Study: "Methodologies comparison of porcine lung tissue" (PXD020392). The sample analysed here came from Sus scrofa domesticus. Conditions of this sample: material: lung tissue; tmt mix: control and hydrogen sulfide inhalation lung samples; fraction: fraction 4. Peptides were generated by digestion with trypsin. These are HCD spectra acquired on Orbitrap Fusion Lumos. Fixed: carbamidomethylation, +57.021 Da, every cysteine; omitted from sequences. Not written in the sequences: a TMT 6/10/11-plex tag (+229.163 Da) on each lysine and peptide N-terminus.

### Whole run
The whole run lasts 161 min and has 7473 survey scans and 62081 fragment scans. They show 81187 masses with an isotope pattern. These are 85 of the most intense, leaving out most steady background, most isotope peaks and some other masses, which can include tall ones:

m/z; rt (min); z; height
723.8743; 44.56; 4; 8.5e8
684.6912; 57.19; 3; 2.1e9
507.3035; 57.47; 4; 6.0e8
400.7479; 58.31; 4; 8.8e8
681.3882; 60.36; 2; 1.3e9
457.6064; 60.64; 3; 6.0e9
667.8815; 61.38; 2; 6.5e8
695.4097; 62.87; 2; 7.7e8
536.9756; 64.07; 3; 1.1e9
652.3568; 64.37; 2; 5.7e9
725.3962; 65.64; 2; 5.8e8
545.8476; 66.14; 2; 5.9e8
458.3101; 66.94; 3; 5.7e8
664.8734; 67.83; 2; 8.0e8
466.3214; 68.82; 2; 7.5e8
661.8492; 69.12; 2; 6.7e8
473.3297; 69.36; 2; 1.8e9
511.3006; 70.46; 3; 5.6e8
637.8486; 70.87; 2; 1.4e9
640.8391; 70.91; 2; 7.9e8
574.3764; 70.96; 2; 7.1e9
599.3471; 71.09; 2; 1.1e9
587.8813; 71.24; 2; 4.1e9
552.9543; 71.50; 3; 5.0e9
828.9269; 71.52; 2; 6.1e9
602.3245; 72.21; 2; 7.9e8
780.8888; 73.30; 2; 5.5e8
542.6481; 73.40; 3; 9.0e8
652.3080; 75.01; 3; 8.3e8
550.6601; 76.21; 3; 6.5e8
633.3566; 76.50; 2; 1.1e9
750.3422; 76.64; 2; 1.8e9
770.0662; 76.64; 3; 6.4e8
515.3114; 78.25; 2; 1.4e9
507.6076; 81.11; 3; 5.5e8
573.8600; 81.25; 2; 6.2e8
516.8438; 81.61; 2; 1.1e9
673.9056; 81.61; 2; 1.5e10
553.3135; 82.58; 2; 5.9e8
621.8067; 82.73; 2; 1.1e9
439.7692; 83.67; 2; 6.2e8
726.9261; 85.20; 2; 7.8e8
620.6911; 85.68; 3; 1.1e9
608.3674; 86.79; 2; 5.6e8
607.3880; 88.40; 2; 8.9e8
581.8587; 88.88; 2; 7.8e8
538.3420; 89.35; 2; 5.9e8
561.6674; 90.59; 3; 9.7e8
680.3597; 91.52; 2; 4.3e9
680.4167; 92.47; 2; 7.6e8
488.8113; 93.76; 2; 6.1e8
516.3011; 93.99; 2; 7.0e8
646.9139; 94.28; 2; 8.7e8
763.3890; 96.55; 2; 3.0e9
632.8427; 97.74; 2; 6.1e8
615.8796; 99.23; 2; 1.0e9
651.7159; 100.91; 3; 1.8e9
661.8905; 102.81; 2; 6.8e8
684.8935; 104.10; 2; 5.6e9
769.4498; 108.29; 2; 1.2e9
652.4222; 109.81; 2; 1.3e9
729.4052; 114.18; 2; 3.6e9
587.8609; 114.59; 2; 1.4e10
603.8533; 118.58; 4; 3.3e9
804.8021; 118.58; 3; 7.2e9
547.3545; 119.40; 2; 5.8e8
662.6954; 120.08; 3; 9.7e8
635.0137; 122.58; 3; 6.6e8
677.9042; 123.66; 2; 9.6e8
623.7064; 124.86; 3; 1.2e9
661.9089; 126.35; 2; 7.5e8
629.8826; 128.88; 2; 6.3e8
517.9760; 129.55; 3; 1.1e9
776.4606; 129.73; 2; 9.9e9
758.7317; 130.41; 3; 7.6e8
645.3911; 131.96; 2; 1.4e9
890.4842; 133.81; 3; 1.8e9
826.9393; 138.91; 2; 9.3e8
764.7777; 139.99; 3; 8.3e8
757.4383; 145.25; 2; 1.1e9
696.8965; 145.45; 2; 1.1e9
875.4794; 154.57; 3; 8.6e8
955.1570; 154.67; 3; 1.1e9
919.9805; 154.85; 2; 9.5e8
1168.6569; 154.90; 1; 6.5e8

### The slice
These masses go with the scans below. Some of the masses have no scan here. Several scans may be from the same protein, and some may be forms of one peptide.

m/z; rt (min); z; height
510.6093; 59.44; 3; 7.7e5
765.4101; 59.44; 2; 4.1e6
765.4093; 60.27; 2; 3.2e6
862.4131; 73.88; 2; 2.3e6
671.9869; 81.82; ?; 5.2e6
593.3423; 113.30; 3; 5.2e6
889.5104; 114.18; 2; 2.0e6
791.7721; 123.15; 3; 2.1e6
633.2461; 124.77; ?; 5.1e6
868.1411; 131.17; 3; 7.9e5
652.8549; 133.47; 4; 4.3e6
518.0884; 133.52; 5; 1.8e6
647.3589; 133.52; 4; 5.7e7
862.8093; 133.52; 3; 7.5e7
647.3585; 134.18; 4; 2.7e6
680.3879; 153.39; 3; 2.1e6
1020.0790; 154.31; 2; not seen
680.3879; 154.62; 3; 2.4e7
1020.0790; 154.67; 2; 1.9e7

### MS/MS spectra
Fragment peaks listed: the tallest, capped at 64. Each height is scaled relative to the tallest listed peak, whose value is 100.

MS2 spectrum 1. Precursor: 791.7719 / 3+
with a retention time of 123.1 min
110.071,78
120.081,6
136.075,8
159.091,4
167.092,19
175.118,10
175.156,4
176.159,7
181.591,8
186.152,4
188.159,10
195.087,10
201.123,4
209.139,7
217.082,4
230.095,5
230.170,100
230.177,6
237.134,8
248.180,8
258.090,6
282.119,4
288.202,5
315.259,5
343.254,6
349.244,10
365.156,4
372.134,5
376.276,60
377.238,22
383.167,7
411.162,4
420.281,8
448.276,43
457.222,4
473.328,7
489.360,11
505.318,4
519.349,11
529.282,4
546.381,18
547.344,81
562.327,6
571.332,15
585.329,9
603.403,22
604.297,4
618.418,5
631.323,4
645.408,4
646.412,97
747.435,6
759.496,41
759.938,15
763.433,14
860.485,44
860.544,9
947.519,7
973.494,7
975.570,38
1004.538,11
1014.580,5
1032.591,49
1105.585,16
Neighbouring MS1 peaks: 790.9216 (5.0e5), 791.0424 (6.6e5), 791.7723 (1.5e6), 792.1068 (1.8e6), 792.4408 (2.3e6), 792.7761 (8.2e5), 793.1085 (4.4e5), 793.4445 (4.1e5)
Match: FAVVITDGHVTGSPCGGIK
Probability: 99%
From: Collagen alpha-2(VI) chain (A0A480W6C8)
Annotated peaks: 376.276 [y1], 489.360 [y2], 546.381 [y3], 603.403 [y4], 763.433 [y5], 860.485 [y6], 947.519 [y7], 1004.538 [y8], 1105.585 [y9], 377.238 [b1], 448.276 [b2], 547.344 [b3], 646.412 [b4], 759.496 [b5], 860.544 [b6], 975.570 [b7], 1032.591 [b8], 585.329 [b9²⁺], 1014.580 [b8-H2O], 349.244 [a1], 420.281 [a2], 519.349 [a3], 618.418 [a4], 167.092 [int. GH-CO], 195.087 [int. GH], 201.123 [int. VT], 209.139 [int. HV-CO], 217.082 [int. TD], 230.095 [int. PC-CO], 237.134 [int. HV], 258.090 [int. PC], 372.134 [int. PCGG], 411.162 [int. TDGH], 110.071 [imm. H], 120.081 [imm. F], 230.170 [intact tag]

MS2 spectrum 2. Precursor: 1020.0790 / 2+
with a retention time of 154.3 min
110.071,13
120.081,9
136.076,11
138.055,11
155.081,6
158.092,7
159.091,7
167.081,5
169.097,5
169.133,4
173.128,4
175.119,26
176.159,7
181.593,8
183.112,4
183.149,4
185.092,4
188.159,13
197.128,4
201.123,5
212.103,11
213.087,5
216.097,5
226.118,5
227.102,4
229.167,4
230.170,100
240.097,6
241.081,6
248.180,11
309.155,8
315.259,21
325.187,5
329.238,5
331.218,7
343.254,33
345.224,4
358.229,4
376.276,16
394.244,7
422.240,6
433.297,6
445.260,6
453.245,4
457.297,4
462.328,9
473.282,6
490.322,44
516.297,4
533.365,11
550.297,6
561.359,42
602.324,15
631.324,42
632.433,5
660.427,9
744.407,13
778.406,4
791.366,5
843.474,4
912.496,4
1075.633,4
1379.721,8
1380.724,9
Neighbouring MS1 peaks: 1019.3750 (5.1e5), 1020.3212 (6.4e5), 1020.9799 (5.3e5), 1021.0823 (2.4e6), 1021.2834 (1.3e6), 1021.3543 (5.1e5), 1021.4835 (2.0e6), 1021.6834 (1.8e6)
Match: LFAVPPNLQLN(+0.98)EQGLR
Probability: 85%
Not ruled out: LFAVPPN(+0.98)LQLNEQGLR, 5%
From: Collagen alpha-2(VI) chain (A0A480W6C8)
Annotated peaks (first sequence): 175.119 [y1], 345.224 [y3], 473.282 [y4], 602.324 [y5], 1379.721 [y12], 343.254 [b1], 490.322 [b2], 561.359 [b3], 660.427 [b4], 158.092 [y1-NH3], 315.259 [a1], 462.328 [a2], 533.365 [a3], 632.433 [a4], 309.155 [int. PPN], 325.187 [int. PNL], 422.240 [int. PPNL], 453.245 [int. PNLQ], 550.297 [int. PPNLQ], 120.081 [imm. F], 230.170 [intact tag], 1380.724 [y12 M+1]

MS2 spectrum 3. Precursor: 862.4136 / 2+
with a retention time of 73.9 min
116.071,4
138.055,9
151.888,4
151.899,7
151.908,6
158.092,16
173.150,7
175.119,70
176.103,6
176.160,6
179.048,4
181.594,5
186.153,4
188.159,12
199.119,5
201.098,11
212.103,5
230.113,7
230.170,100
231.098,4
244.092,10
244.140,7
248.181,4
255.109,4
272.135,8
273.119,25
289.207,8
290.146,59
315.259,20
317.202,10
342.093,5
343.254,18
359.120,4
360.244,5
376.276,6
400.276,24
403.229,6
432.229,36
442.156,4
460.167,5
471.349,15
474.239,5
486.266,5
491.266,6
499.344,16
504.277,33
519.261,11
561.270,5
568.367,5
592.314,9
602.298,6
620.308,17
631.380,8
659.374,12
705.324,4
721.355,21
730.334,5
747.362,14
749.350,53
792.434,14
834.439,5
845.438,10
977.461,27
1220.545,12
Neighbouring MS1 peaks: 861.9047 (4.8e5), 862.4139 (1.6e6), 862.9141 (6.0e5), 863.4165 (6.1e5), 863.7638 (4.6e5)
Match: SDSTEIDQDTIN(+0.98)R
Probability: 99%
From: Collagen alpha-2(VI) chain (A0A480W6C8)
Annotated peaks: 175.119 [y1], 290.146 [y2], 403.229 [y3], 504.277 [y4], 747.362 [y6], 317.202 [b1], 432.229 [b2], 519.261 [b3], 620.308 [b4], 749.350 [b5], 977.461 [b7], 1220.545 [b9], 158.092 [y1-NH3], 272.135 [y2-H2O], 273.119 [y2-NH3], 486.266 [y4-H2O], 730.334 [y6-NH3], 602.298 [b4-H2O], 289.207 [a1], 491.266 [a3], 592.314 [a4], 721.355 [a5], 231.098 [int. TE], 244.092 [int. DQ], 359.120 [int. DQD], 460.167 [int. DQDT], 230.170 [intact tag]

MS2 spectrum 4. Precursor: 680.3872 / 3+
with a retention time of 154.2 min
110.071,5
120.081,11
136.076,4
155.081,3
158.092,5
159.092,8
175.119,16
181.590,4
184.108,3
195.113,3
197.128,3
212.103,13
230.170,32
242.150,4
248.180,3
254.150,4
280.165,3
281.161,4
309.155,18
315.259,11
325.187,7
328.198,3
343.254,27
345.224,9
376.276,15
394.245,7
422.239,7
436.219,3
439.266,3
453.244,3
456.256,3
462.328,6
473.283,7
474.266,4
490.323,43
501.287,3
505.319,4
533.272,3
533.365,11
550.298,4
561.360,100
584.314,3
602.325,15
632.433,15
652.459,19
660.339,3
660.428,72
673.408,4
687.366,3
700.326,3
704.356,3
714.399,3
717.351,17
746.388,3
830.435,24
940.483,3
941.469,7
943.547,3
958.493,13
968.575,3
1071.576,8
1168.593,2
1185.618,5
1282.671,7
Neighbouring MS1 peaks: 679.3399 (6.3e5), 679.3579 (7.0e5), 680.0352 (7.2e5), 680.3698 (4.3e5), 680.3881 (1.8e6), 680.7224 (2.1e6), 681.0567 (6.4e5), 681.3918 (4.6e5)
The same neutral mass as scan 2, at another charge and at about the same time. Shared peaks include that scan's b1, b2, b3, b4, y1, y3, y4 and y5.
Match: LFAVPPNLQLN(+0.98)EQGLR
Probability: 99%
From: Collagen alpha-2(VI) chain (A0A480W6C8)
Annotated peaks: 175.119 [y1], 345.224 [y3], 473.283 [y4], 602.325 [y5], 717.351 [y6], 830.435 [y7], 958.493 [y8], 1071.576 [y9], 1185.618 [y10], 1282.671 [y11], 343.254 [b1], 490.323 [b2], 561.360 [b3], 660.428 [b4], 968.575 [b7], 158.092 [y1-NH3], 328.198 [y3-NH3], 456.256 [y4-NH3], 584.314 [y5-H2O], 700.326 [y6-NH3], 940.483 [y8-H2O], 941.469 [y8-NH3], 1168.593 [y10-NH3], 315.259 [a1], 462.328 [a2], 533.365 [a3], 632.433 [a4], 184.108 [int. PN-CO], 195.113 [int. PP], 197.128 [int. VP], 212.103 [int. PN], 242.150 [int. LQ], 309.155 [int. PPN], 325.187 [int. PNL], 422.239 [int. PPNL], 453.244 [int. PNLQ], 550.298 [int. PPNLQ], 120.081 [imm. F], 230.170 [intact tag]

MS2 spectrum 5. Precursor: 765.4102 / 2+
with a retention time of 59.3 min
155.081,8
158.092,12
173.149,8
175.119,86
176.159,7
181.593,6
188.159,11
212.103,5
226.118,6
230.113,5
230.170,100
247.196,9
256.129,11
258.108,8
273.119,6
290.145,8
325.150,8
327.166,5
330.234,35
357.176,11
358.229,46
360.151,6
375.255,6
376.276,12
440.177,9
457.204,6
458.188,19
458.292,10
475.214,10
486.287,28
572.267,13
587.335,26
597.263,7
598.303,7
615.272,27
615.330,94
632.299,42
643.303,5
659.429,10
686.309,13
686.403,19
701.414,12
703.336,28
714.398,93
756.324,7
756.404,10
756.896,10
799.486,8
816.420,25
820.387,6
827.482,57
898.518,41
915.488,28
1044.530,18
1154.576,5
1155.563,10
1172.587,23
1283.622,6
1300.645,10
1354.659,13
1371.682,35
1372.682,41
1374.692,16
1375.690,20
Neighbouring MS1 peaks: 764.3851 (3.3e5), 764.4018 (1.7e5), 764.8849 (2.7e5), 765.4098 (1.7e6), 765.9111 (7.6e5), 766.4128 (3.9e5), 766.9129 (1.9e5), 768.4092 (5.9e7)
Match: QQEVIAPGTSDR
Probability: 99%
From: Collagen alpha-2(VI) chain (A0A480W6C8)
Annotated peaks: 175.119 [y1], 290.145 [y2], 632.299 [y6], 703.336 [y7], 816.420 [y8], 915.488 [y9], 1044.530 [y10], 1172.587 [y11], 358.229 [b1], 486.287 [b2], 615.330 [b3], 714.398 [b4], 827.482 [b5], 898.518 [b6], 158.092 [y1-NH3], 273.119 [y2-NH3], 360.151 [y3-NH3], 615.272 [y6-NH3], 686.309 [y7-NH3], 1154.576 [y11-H2O], 1155.563 [y11-NH3], 598.303 [b3-NH3], 330.234 [a1], 458.292 [a2], 587.335 [a3], 686.403 [a4], 799.486 [a5], 756.404 [parent-H2O²⁺], 756.896 [parent-NH3²⁺], 155.081 [int. PG], 226.118 [int. APG], 230.113 [int. QE-CO], 256.129 [int. PGT], 258.108 [int. QE], 327.166 [int. APGT], 357.176 [int. QEV], 458.188 [int. PGTSD], 230.170 [intact tag]

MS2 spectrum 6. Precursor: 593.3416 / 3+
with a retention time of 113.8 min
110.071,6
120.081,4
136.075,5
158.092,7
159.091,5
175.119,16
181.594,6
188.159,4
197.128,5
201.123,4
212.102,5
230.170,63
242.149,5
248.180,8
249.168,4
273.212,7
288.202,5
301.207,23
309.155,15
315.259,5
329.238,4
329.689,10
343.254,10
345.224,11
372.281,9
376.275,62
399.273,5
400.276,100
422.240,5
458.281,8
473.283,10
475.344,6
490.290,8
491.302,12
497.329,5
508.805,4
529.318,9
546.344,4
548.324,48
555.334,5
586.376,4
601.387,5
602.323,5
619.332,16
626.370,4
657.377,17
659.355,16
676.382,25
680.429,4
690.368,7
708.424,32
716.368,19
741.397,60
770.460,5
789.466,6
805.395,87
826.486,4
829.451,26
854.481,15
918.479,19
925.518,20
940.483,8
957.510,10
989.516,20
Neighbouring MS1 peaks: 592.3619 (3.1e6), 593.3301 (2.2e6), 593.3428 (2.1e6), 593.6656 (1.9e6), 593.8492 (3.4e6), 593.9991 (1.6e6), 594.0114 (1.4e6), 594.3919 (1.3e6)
Compared with scan 4, this peptide measures about 261.14 Da lighter. The peaks in common include that scan's y1, y3, y4 and y5.
Match: AVPPNLQLNEQGLR
Probability: 99%
From: Collagen alpha-2(VI) chain (A0A480W6C8)
Annotated peaks: 175.119 [y1], 288.202 [y2], 345.224 [y3], 473.283 [y4], 602.323 [y5], 716.368 [y6], 829.451 [y7], 957.510 [y8], 301.207 [b1], 400.276 [b2], 497.329 [b3], 708.424 [b5], 158.092 [y1-NH3], 940.483 [y8-NH3], 273.212 [a1], 372.281 [a2], 680.429 [a5], 309.155 [int. PPN], 422.240 [int. PPNL], 230.170 [intact tag]

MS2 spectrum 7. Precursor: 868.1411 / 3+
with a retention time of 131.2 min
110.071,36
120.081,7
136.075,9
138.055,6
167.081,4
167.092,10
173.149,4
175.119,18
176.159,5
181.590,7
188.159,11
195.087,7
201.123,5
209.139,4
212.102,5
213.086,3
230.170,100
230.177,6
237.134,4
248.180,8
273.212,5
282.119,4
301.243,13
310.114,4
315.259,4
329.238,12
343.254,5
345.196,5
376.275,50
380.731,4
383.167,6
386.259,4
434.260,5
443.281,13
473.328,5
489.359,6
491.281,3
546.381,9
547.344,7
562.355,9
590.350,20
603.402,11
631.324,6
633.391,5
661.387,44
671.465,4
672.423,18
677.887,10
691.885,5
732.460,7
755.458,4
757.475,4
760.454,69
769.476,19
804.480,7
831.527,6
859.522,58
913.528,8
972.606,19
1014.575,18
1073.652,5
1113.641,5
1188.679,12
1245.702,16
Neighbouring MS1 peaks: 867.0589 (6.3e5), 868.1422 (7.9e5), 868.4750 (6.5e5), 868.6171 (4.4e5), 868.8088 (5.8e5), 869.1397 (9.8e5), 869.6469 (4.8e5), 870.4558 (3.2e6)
Against scan 1, this peptide measures about 229.11 Da heavier. The peaks in common include scan 1's y1, y2, y3 and y4.
Match: VNFAVVITDGHVTGSP(+15.99)CGGIK
Probability: 70%
From: Collagen alpha-2(VI) chain (A0A480W6C8), if the peptide is right
Annotated peaks: 376.275 [y1], 489.359 [y2], 546.381 [y3], 603.402 [y4], 329.238 [b1], 443.281 [b2], 590.350 [b3], 661.387 [b4], 760.454 [b5], 859.522 [b6], 972.606 [b7], 1073.652 [b8], 1188.679 [b9], 1245.702 [b10], 691.885 [b11²⁺], 301.243 [a1], 562.355 [a3], 633.391 [a4], 732.460 [a5], 831.527 [a6], 167.092 [int. GH-CO], 195.087 [int. GH], 201.123 [int. VT], 209.139 [int. HV-CO], 237.134 [int. HV], 310.114 [int. DGH], 110.071 [imm. H], 120.081 [imm. F], 230.170 [intact tag]

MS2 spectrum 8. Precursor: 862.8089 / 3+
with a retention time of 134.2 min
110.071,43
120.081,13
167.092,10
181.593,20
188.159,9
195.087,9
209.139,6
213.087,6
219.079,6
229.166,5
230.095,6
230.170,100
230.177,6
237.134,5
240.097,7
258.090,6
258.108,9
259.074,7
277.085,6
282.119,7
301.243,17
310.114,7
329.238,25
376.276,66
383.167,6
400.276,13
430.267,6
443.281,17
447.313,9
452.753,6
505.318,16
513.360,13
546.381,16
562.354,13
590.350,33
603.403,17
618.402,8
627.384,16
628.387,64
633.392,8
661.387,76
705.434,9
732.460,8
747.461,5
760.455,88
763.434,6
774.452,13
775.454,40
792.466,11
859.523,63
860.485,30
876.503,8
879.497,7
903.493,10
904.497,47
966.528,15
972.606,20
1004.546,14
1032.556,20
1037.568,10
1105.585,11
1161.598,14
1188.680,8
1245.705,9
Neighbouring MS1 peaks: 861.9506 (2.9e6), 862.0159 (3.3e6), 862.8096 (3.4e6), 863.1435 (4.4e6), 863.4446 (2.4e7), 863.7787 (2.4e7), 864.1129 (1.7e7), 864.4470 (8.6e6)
Relative to scan 1, this peptide measures about 213.11 Da heavier. Recurring here: that scan's y1, y3, y4, y5, y6, y8 and y9. Moved by the same mass: scan 1's b1 to 590.350 (b3 here), b2 to 661.387 (b4 here), b3 to 760.455 (b5 here), b4 to 859.523 (b6 here), b5 to 972.606 (b7 here).
Match: VNFAVVITDGHVTGSPCGGIK
Probability: 99%
From: Collagen alpha-2(VI) chain (A0A480W6C8)
Annotated peaks: 376.276 [y1], 546.381 [y3], 603.403 [y4], 763.434 [y5], 860.485 [y6], 1004.546 [y8], 1105.585 [y9], 329.238 [b1], 443.281 [b2], 590.350 [b3], 661.387 [b4], 760.455 [b5], 859.523 [b6], 972.606 [b7], 1188.680 [b9], 1245.705 [b10], 903.493 [b16-H2O²⁺], 301.243 [a1], 562.354 [a3], 633.392 [a4], 732.460 [a5], 167.092 [int. GH-CO], 195.087 [int. GH], 209.139 [int. HV-CO], 230.095 [int. PC-CO], 237.134 [int. HV], 258.090 [int. PC], 310.114 [int. DGH], 110.071 [imm. H], 120.081 [imm. F], 230.170 [intact tag]

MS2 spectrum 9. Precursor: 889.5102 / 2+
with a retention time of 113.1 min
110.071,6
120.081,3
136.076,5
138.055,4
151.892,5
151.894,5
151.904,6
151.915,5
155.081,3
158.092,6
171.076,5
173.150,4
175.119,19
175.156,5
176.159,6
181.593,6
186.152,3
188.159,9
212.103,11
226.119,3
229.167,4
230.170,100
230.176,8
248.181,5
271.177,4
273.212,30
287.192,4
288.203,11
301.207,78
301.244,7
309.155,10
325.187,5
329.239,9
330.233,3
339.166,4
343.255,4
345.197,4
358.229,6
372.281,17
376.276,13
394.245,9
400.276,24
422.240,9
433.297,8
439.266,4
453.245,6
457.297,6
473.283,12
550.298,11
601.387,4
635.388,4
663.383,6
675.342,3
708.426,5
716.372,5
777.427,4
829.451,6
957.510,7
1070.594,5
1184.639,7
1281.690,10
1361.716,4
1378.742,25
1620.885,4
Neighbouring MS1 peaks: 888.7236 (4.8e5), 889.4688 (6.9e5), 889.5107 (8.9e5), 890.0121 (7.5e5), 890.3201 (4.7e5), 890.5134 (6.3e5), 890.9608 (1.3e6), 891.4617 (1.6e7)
Same neutral mass as scan 6, in a different charge state. Recurring here: that scan's b2, b5, y1, y2, y4, y6, y7 and y8.
Match: AVPPNLQLNEQGLR
Probability: 99%
From: Collagen alpha-2(VI) chain (A0A480W6C8)
Annotated peaks: 175.119 [y1], 288.203 [y2], 473.283 [y4], 716.372 [y6], 829.451 [y7], 957.510 [y8], 1070.594 [y9], 1184.639 [y10], 1281.690 [y11], 1378.742 [y12], 301.207 [b1], 400.276 [b2], 708.426 [b5], 158.092 [y1-NH3], 271.177 [y2-NH3], 1361.716 [y12-NH3], 273.212 [a1], 372.281 [a2], 212.103 [int. PN], 309.155 [int. PPN], 325.187 [int. PNL], 422.240 [int. PPNL], 453.245 [int. PNLQ], 550.298 [int. PPNLQ], 663.383 [int. PPNLQL], 230.170 [intact tag]

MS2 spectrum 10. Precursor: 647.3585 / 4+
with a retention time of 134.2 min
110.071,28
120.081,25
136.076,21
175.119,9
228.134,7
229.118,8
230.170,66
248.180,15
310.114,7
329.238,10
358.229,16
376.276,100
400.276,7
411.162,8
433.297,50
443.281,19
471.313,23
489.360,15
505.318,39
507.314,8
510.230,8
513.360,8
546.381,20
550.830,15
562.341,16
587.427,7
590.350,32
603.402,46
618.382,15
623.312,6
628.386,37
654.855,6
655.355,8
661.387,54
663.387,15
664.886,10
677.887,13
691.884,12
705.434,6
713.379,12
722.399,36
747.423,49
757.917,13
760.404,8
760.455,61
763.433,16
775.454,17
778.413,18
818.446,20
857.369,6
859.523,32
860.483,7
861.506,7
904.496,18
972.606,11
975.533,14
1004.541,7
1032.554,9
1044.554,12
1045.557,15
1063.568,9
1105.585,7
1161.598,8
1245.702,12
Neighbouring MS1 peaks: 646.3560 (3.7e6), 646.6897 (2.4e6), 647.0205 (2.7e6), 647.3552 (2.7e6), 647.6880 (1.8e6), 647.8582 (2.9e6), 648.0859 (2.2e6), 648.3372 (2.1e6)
The same neutral mass as scan 8, in a different charge state and at about the same time. Shared peaks include that scan's b10, y1, y3, y4, y5, y6, y8 and y9.
Match: VNFAVVITDGHVTGSPCGGIK
Probability: 99%
From: Collagen alpha-2(VI) chain (A0A480W6C8)
Annotated peaks: 376.276 [y1], 489.360 [y2], 546.381 [y3], 603.402 [y4], 763.433 [y5], 860.483 [y6], 1004.541 [y8], 1105.585 [y9], 329.238 [b1], 443.281 [b2], 590.350 [b3], 661.387 [b4], 760.455 [b5], 859.523 [b6], 972.606 [b7], 1245.702 [b10], 691.884 [b11²⁺], 1063.568 [y19-H2O²⁺], 228.134 [int. GGI], 310.114 [int. DGH], 411.162 [int. TDGH], 110.071 [imm. H], 120.081 [imm. F], 230.170 [intact tag]

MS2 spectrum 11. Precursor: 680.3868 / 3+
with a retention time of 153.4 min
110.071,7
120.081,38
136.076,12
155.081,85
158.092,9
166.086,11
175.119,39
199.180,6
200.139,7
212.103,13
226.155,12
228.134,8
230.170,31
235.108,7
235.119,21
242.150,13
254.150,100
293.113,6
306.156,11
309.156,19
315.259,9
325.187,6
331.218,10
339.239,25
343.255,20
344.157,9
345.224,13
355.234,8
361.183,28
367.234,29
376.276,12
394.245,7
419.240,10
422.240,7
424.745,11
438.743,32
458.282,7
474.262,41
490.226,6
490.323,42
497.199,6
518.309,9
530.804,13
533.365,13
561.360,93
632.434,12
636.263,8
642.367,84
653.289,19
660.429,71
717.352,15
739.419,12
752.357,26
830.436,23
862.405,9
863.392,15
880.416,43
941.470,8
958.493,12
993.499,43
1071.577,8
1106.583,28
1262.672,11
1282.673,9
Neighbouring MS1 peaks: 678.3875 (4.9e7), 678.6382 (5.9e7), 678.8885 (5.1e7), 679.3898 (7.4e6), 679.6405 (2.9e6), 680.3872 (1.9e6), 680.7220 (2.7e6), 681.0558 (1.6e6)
Same precursor as scan 4. A modification may sit on another residue here, which would move the fragments between the two sites. Shared peaks include that scan's b4, y1, y3, y6, y7, y8, y9 and y11.
Match: LFAVPPNLQLNEQ(+0.98)GLR
Probability: 70%
Not ruled out: LFAVPPNLQLN(+0.98)EQGLR, 25%
From: Collagen alpha-2(VI) chain (A0A480W6C8)
Annotated peaks (first sequence): 175.119 [y1], 345.224 [y3], 474.262 [y4], 717.352 [y6], 830.436 [y7], 958.493 [y8], 1071.577 [y9], 1282.673 [y11], 343.255 [b1], 490.323 [b2], 561.360 [b3], 660.429 [b4], 158.092 [y1-NH3], 941.470 [y8-NH3], 315.259 [a1], 533.365 [a3], 632.434 [a4], 309.156 [int. PPN], 325.187 [int. PNL], 355.234 [int. LQL], 422.240 [int. PPNL], 120.081 [imm. F], 230.170 [intact tag]

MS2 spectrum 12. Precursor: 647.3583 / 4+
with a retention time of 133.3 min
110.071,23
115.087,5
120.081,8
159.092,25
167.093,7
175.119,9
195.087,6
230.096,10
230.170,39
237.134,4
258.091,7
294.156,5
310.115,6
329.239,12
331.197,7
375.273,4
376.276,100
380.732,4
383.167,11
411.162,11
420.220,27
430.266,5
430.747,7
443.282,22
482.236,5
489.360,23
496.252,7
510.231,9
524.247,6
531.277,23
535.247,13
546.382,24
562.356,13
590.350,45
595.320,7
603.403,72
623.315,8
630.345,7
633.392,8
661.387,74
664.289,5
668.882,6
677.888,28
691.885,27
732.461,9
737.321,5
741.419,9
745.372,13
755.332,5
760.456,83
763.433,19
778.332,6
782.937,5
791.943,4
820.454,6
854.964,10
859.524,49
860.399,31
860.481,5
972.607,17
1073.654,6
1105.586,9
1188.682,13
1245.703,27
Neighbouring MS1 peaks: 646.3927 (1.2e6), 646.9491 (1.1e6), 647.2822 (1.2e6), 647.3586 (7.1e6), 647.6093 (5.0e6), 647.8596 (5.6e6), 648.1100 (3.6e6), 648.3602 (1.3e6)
Same neutral mass as scan 8, at another charge. Recurring here: scan 8's b9, b10, y1, y3, y4, y5, y6 and y9.
Match: VNFAVVITDGHVTGSPCGGIK
Probability: 99%
From: Collagen alpha-2(VI) chain (A0A480W6C8)
Annotated peaks: 376.276 [y1], 489.360 [y2], 546.382 [y3], 603.403 [y4], 763.433 [y5], 860.481 [y6], 430.747 [y6²⁺], 1105.586 [y9], 329.239 [b1], 443.282 [b2], 590.350 [b3], 661.387 [b4], 760.456 [b5], 859.524 [b6], 972.607 [b7], 1073.654 [b8], 1188.682 [b9], 1245.703 [b10], 691.885 [b11²⁺], 741.419 [b12²⁺], 791.943 [b13²⁺], 820.454 [b14²⁺], 782.937 [b13-H2O²⁺], 854.964 [b15-H2O²⁺], 562.356 [a3], 633.392 [a4], 732.461 [a5], 167.093 [int. GH-CO], 195.087 [int. GH], 230.096 [int. PC-CO], 237.134 [int. HV], 258.091 [int. PC], 294.156 [int. GHV], 310.115 [int. DGH], 411.162 [int. TDGH], 110.071 [imm. H], 120.081 [imm. F], 230.170 [intact tag]

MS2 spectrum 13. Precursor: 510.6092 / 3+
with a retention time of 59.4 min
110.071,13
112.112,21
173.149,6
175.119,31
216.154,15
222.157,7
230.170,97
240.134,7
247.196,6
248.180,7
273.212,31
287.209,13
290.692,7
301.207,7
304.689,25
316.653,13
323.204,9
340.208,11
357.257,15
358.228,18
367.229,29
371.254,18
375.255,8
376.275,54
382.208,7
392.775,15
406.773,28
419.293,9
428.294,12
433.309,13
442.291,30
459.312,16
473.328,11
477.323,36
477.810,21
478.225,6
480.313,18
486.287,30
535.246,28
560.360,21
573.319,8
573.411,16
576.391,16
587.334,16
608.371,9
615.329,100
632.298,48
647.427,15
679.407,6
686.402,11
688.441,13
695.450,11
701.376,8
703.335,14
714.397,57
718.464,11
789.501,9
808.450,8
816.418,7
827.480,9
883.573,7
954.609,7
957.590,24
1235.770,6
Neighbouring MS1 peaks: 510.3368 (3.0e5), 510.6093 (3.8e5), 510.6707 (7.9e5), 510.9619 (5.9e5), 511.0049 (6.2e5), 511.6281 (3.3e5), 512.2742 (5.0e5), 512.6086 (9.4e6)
The same neutral mass as scan 5, in a different charge state and at about the same time. Shared peaks include that scan's b2, b3, b4, b5, y1, y6, y7 and y8.
Match: QQEVIAPGTSDR
Probability: 99%
From: Collagen alpha-2(VI) chain (A0A480W6C8)
Annotated peaks: 175.119 [y1], 478.225 [y4], 535.246 [y5], 632.298 [y6], 316.653 [y6²⁺], 703.335 [y7], 816.418 [y8], 358.228 [b1], 486.287 [b2], 615.329 [b3], 714.397 [b4], 827.480 [b5], 587.334 [a3], 686.402 [a4], 230.170 [intact tag]

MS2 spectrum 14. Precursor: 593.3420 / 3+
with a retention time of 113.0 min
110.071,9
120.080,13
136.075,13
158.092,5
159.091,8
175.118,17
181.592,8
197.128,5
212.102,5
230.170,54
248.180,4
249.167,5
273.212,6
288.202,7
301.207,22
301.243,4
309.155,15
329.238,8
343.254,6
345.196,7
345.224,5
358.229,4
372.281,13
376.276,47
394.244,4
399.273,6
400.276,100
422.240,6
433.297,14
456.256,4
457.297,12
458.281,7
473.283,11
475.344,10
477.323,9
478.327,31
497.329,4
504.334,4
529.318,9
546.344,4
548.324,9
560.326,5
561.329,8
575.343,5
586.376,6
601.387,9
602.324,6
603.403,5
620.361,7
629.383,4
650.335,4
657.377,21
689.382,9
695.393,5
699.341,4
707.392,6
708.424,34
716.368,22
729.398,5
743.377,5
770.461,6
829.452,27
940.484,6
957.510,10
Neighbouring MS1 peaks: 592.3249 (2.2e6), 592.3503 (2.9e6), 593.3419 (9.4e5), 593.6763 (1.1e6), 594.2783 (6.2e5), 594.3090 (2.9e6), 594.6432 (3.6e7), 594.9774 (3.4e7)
Same precursor as scan 6. Shared peaks include scan 6's y1, y2, y3, y4, y5, y6, y7 and y8.
Match: AVPPNLQLNEQGLR
Probability: 99%
From: Collagen alpha-2(VI) chain (A0A480W6C8)
Annotated peaks: 175.118 [y1], 288.202 [y2], 345.224 [y3], 473.283 [y4], 602.324 [y5], 716.368 [y6], 829.452 [y7], 957.510 [y8], 301.207 [b1], 400.276 [b2], 497.329 [b3], 708.424 [b5], 158.092 [y1-NH3], 456.256 [y4-NH3], 699.341 [y6-NH3], 940.484 [y8-NH3], 273.212 [a1], 372.281 [a2], 197.128 [int. VP], 212.102 [int. PN], 309.155 [int. PPN], 422.240 [int. PPNL], 230.170 [intact tag]

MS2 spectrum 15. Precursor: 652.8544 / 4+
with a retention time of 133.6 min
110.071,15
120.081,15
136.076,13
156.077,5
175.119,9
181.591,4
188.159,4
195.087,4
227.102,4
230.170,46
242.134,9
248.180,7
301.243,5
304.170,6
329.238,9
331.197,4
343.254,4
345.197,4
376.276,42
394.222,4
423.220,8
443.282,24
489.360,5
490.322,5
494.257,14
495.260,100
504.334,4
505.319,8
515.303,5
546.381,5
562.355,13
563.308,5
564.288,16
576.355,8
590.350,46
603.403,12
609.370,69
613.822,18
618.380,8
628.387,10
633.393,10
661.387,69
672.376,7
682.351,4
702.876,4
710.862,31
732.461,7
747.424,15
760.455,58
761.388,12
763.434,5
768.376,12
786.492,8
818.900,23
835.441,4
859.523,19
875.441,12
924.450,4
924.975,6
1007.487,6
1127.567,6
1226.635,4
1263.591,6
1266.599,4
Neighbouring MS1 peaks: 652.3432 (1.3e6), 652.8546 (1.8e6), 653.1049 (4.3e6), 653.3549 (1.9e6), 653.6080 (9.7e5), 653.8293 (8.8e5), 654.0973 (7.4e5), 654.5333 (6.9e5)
Match: unknown

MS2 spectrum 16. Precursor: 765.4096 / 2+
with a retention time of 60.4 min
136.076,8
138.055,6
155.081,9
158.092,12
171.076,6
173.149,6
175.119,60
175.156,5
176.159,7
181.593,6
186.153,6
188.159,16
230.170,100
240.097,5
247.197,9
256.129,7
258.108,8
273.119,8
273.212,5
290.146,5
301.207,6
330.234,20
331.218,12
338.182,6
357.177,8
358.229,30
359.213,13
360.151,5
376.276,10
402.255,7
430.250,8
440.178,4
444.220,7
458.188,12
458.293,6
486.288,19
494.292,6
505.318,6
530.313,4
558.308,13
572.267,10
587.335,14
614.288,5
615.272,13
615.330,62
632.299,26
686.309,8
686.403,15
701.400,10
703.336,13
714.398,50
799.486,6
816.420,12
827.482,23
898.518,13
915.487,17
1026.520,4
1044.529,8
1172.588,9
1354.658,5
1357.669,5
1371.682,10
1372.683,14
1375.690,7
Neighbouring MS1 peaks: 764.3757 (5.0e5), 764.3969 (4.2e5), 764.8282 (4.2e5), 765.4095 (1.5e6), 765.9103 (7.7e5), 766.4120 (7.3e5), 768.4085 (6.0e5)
Same neutral mass as scan 13, in a different charge state. The peaks in common include scan 13's b2, b3, b4, b5, y1, y6, y7 and y8.
Match: QQEVIAPGTSDR
Probability: 99%
From: Collagen alpha-2(VI) chain (A0A480W6C8)
Annotated peaks: 175.119 [y1], 290.146 [y2], 632.299 [y6], 703.336 [y7], 816.420 [y8], 915.487 [y9], 1044.529 [y10], 1172.588 [y11], 358.229 [b1], 486.288 [b2], 615.330 [b3], 714.398 [b4], 827.482 [b5], 898.518 [b6], 158.092 [y1-NH3], 273.119 [y2-NH3], 360.151 [y3-NH3], 614.288 [y6-H2O], 615.272 [y6-NH3], 686.309 [y7-NH3], 1026.520 [y10-H2O], 330.234 [a1], 458.293 [a2], 587.335 [a3], 686.403 [a4], 799.486 [a5], 155.081 [int. PG], 240.097 [int. QE-H2O], 256.129 [int. PGT], 258.108 [int. QE], 357.177 [int. QEV], 458.188 [int. PGTSD], 230.170 [intact tag]

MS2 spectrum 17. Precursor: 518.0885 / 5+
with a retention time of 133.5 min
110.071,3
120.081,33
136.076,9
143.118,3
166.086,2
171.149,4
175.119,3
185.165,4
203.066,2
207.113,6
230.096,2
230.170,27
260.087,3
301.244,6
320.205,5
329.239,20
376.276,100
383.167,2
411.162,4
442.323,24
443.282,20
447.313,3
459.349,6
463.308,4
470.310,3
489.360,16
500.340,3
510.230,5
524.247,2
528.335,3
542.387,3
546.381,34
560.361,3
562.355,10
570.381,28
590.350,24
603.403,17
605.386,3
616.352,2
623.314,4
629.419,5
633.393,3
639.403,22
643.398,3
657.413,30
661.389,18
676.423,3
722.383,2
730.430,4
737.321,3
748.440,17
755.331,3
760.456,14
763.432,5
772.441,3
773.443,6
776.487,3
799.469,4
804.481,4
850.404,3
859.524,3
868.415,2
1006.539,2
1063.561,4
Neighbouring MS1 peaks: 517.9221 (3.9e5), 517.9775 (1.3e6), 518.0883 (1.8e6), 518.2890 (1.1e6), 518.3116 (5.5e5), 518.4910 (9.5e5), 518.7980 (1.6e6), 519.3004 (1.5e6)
The same neutral mass as scan 10, at another charge. Recurring here: that scan's b4, b5, b6, y1, y2, y3, y4 and y5.
Match: VNFAVVITDGHVTGSPCGGIK
Probability: 99%
From: Collagen alpha-2(VI) chain (A0A480W6C8)
Annotated peaks: 376.276 [y1], 489.360 [y2], 546.381 [y3], 603.403 [y4], 763.432 [y5], 329.239 [b1], 443.282 [b2], 590.350 [b3], 661.389 [b4], 760.456 [b5], 859.524 [b6], 1063.561 [y19-H2O²⁺], 301.244 [a1], 562.355 [a3], 633.393 [a4], 411.162 [int. TDGH], 110.071 [imm. H], 120.081 [imm. F], 230.170 [intact tag]
Likely interfering peptide: VLQSFSDGLK, charge 3, m/z 517.98; its peaks: 442.323 [b2], 570.381 [b3], 657.413 [b4], 748.440 [y5], 804.481 [b5], 1006.539 [b7]

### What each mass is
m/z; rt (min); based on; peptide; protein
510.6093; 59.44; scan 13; QQEVIAPGTSDR; Collagen alpha-2(VI) chain (A0A480W6C8)
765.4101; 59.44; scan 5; QQEVIAPGTSDR; Collagen alpha-2(VI) chain (A0A480W6C8)
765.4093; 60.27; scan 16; QQEVIAPGTSDR; Collagen alpha-2(VI) chain (A0A480W6C8)
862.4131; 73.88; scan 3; SDSTEIDQDTIN(+0.98)R; Collagen alpha-2(VI) chain (A0A480W6C8)
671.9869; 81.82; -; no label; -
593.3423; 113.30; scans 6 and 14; AVPPNLQLNEQGLR; Collagen alpha-2(VI) chain (A0A480W6C8)
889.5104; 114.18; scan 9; AVPPNLQLNEQGLR; Collagen alpha-2(VI) chain (A0A480W6C8)
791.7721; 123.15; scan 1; FAVVITDGHVTGSPCGGIK; Collagen alpha-2(VI) chain (A0A480W6C8)
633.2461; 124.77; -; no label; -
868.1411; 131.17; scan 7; VNFAVVITDGHVTGSP(+15.99)CGGIK (uncertain); Collagen alpha-2(VI) chain (A0A480W6C8), if the peptide is right
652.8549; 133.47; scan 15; no label; -
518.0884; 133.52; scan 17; VNFAVVITDGHVTGSPCGGIK; Collagen alpha-2(VI) chain (A0A480W6C8)
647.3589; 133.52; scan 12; VNFAVVITDGHVTGSPCGGIK; Collagen alpha-2(VI) chain (A0A480W6C8)
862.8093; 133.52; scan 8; VNFAVVITDGHVTGSPCGGIK; Collagen alpha-2(VI) chain (A0A480W6C8)
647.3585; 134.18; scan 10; VNFAVVITDGHVTGSPCGGIK; Collagen alpha-2(VI) chain (A0A480W6C8)
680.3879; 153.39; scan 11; LFAVPPNLQLNEQ(+0.98)GLR (site uncertain); Collagen alpha-2(VI) chain (A0A480W6C8)
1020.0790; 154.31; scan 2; LFAVPPNLQLN(+0.98)EQGLR (site uncertain); Collagen alpha-2(VI) chain (A0A480W6C8)
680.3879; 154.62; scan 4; LFAVPPNLQLN(+0.98)EQGLR; Collagen alpha-2(VI) chain (A0A480W6C8)
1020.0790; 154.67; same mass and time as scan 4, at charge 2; LFAVPPNLQLN(+0.98)EQGLR; Collagen alpha-2(VI) chain (A0A480W6C8)

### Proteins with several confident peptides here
- Scans 1, 2, 3, 4, 5, 6, 8, 9, 10, 11, 12, 13, 14, 16 and 17: 6 peptides of Collagen alpha-2(VI) chain (A0A480W6C8). These scans cover residues 31-42, 162-182, 195-210 and 229-241 of its 1027 residues. Scan 7 may belong here too.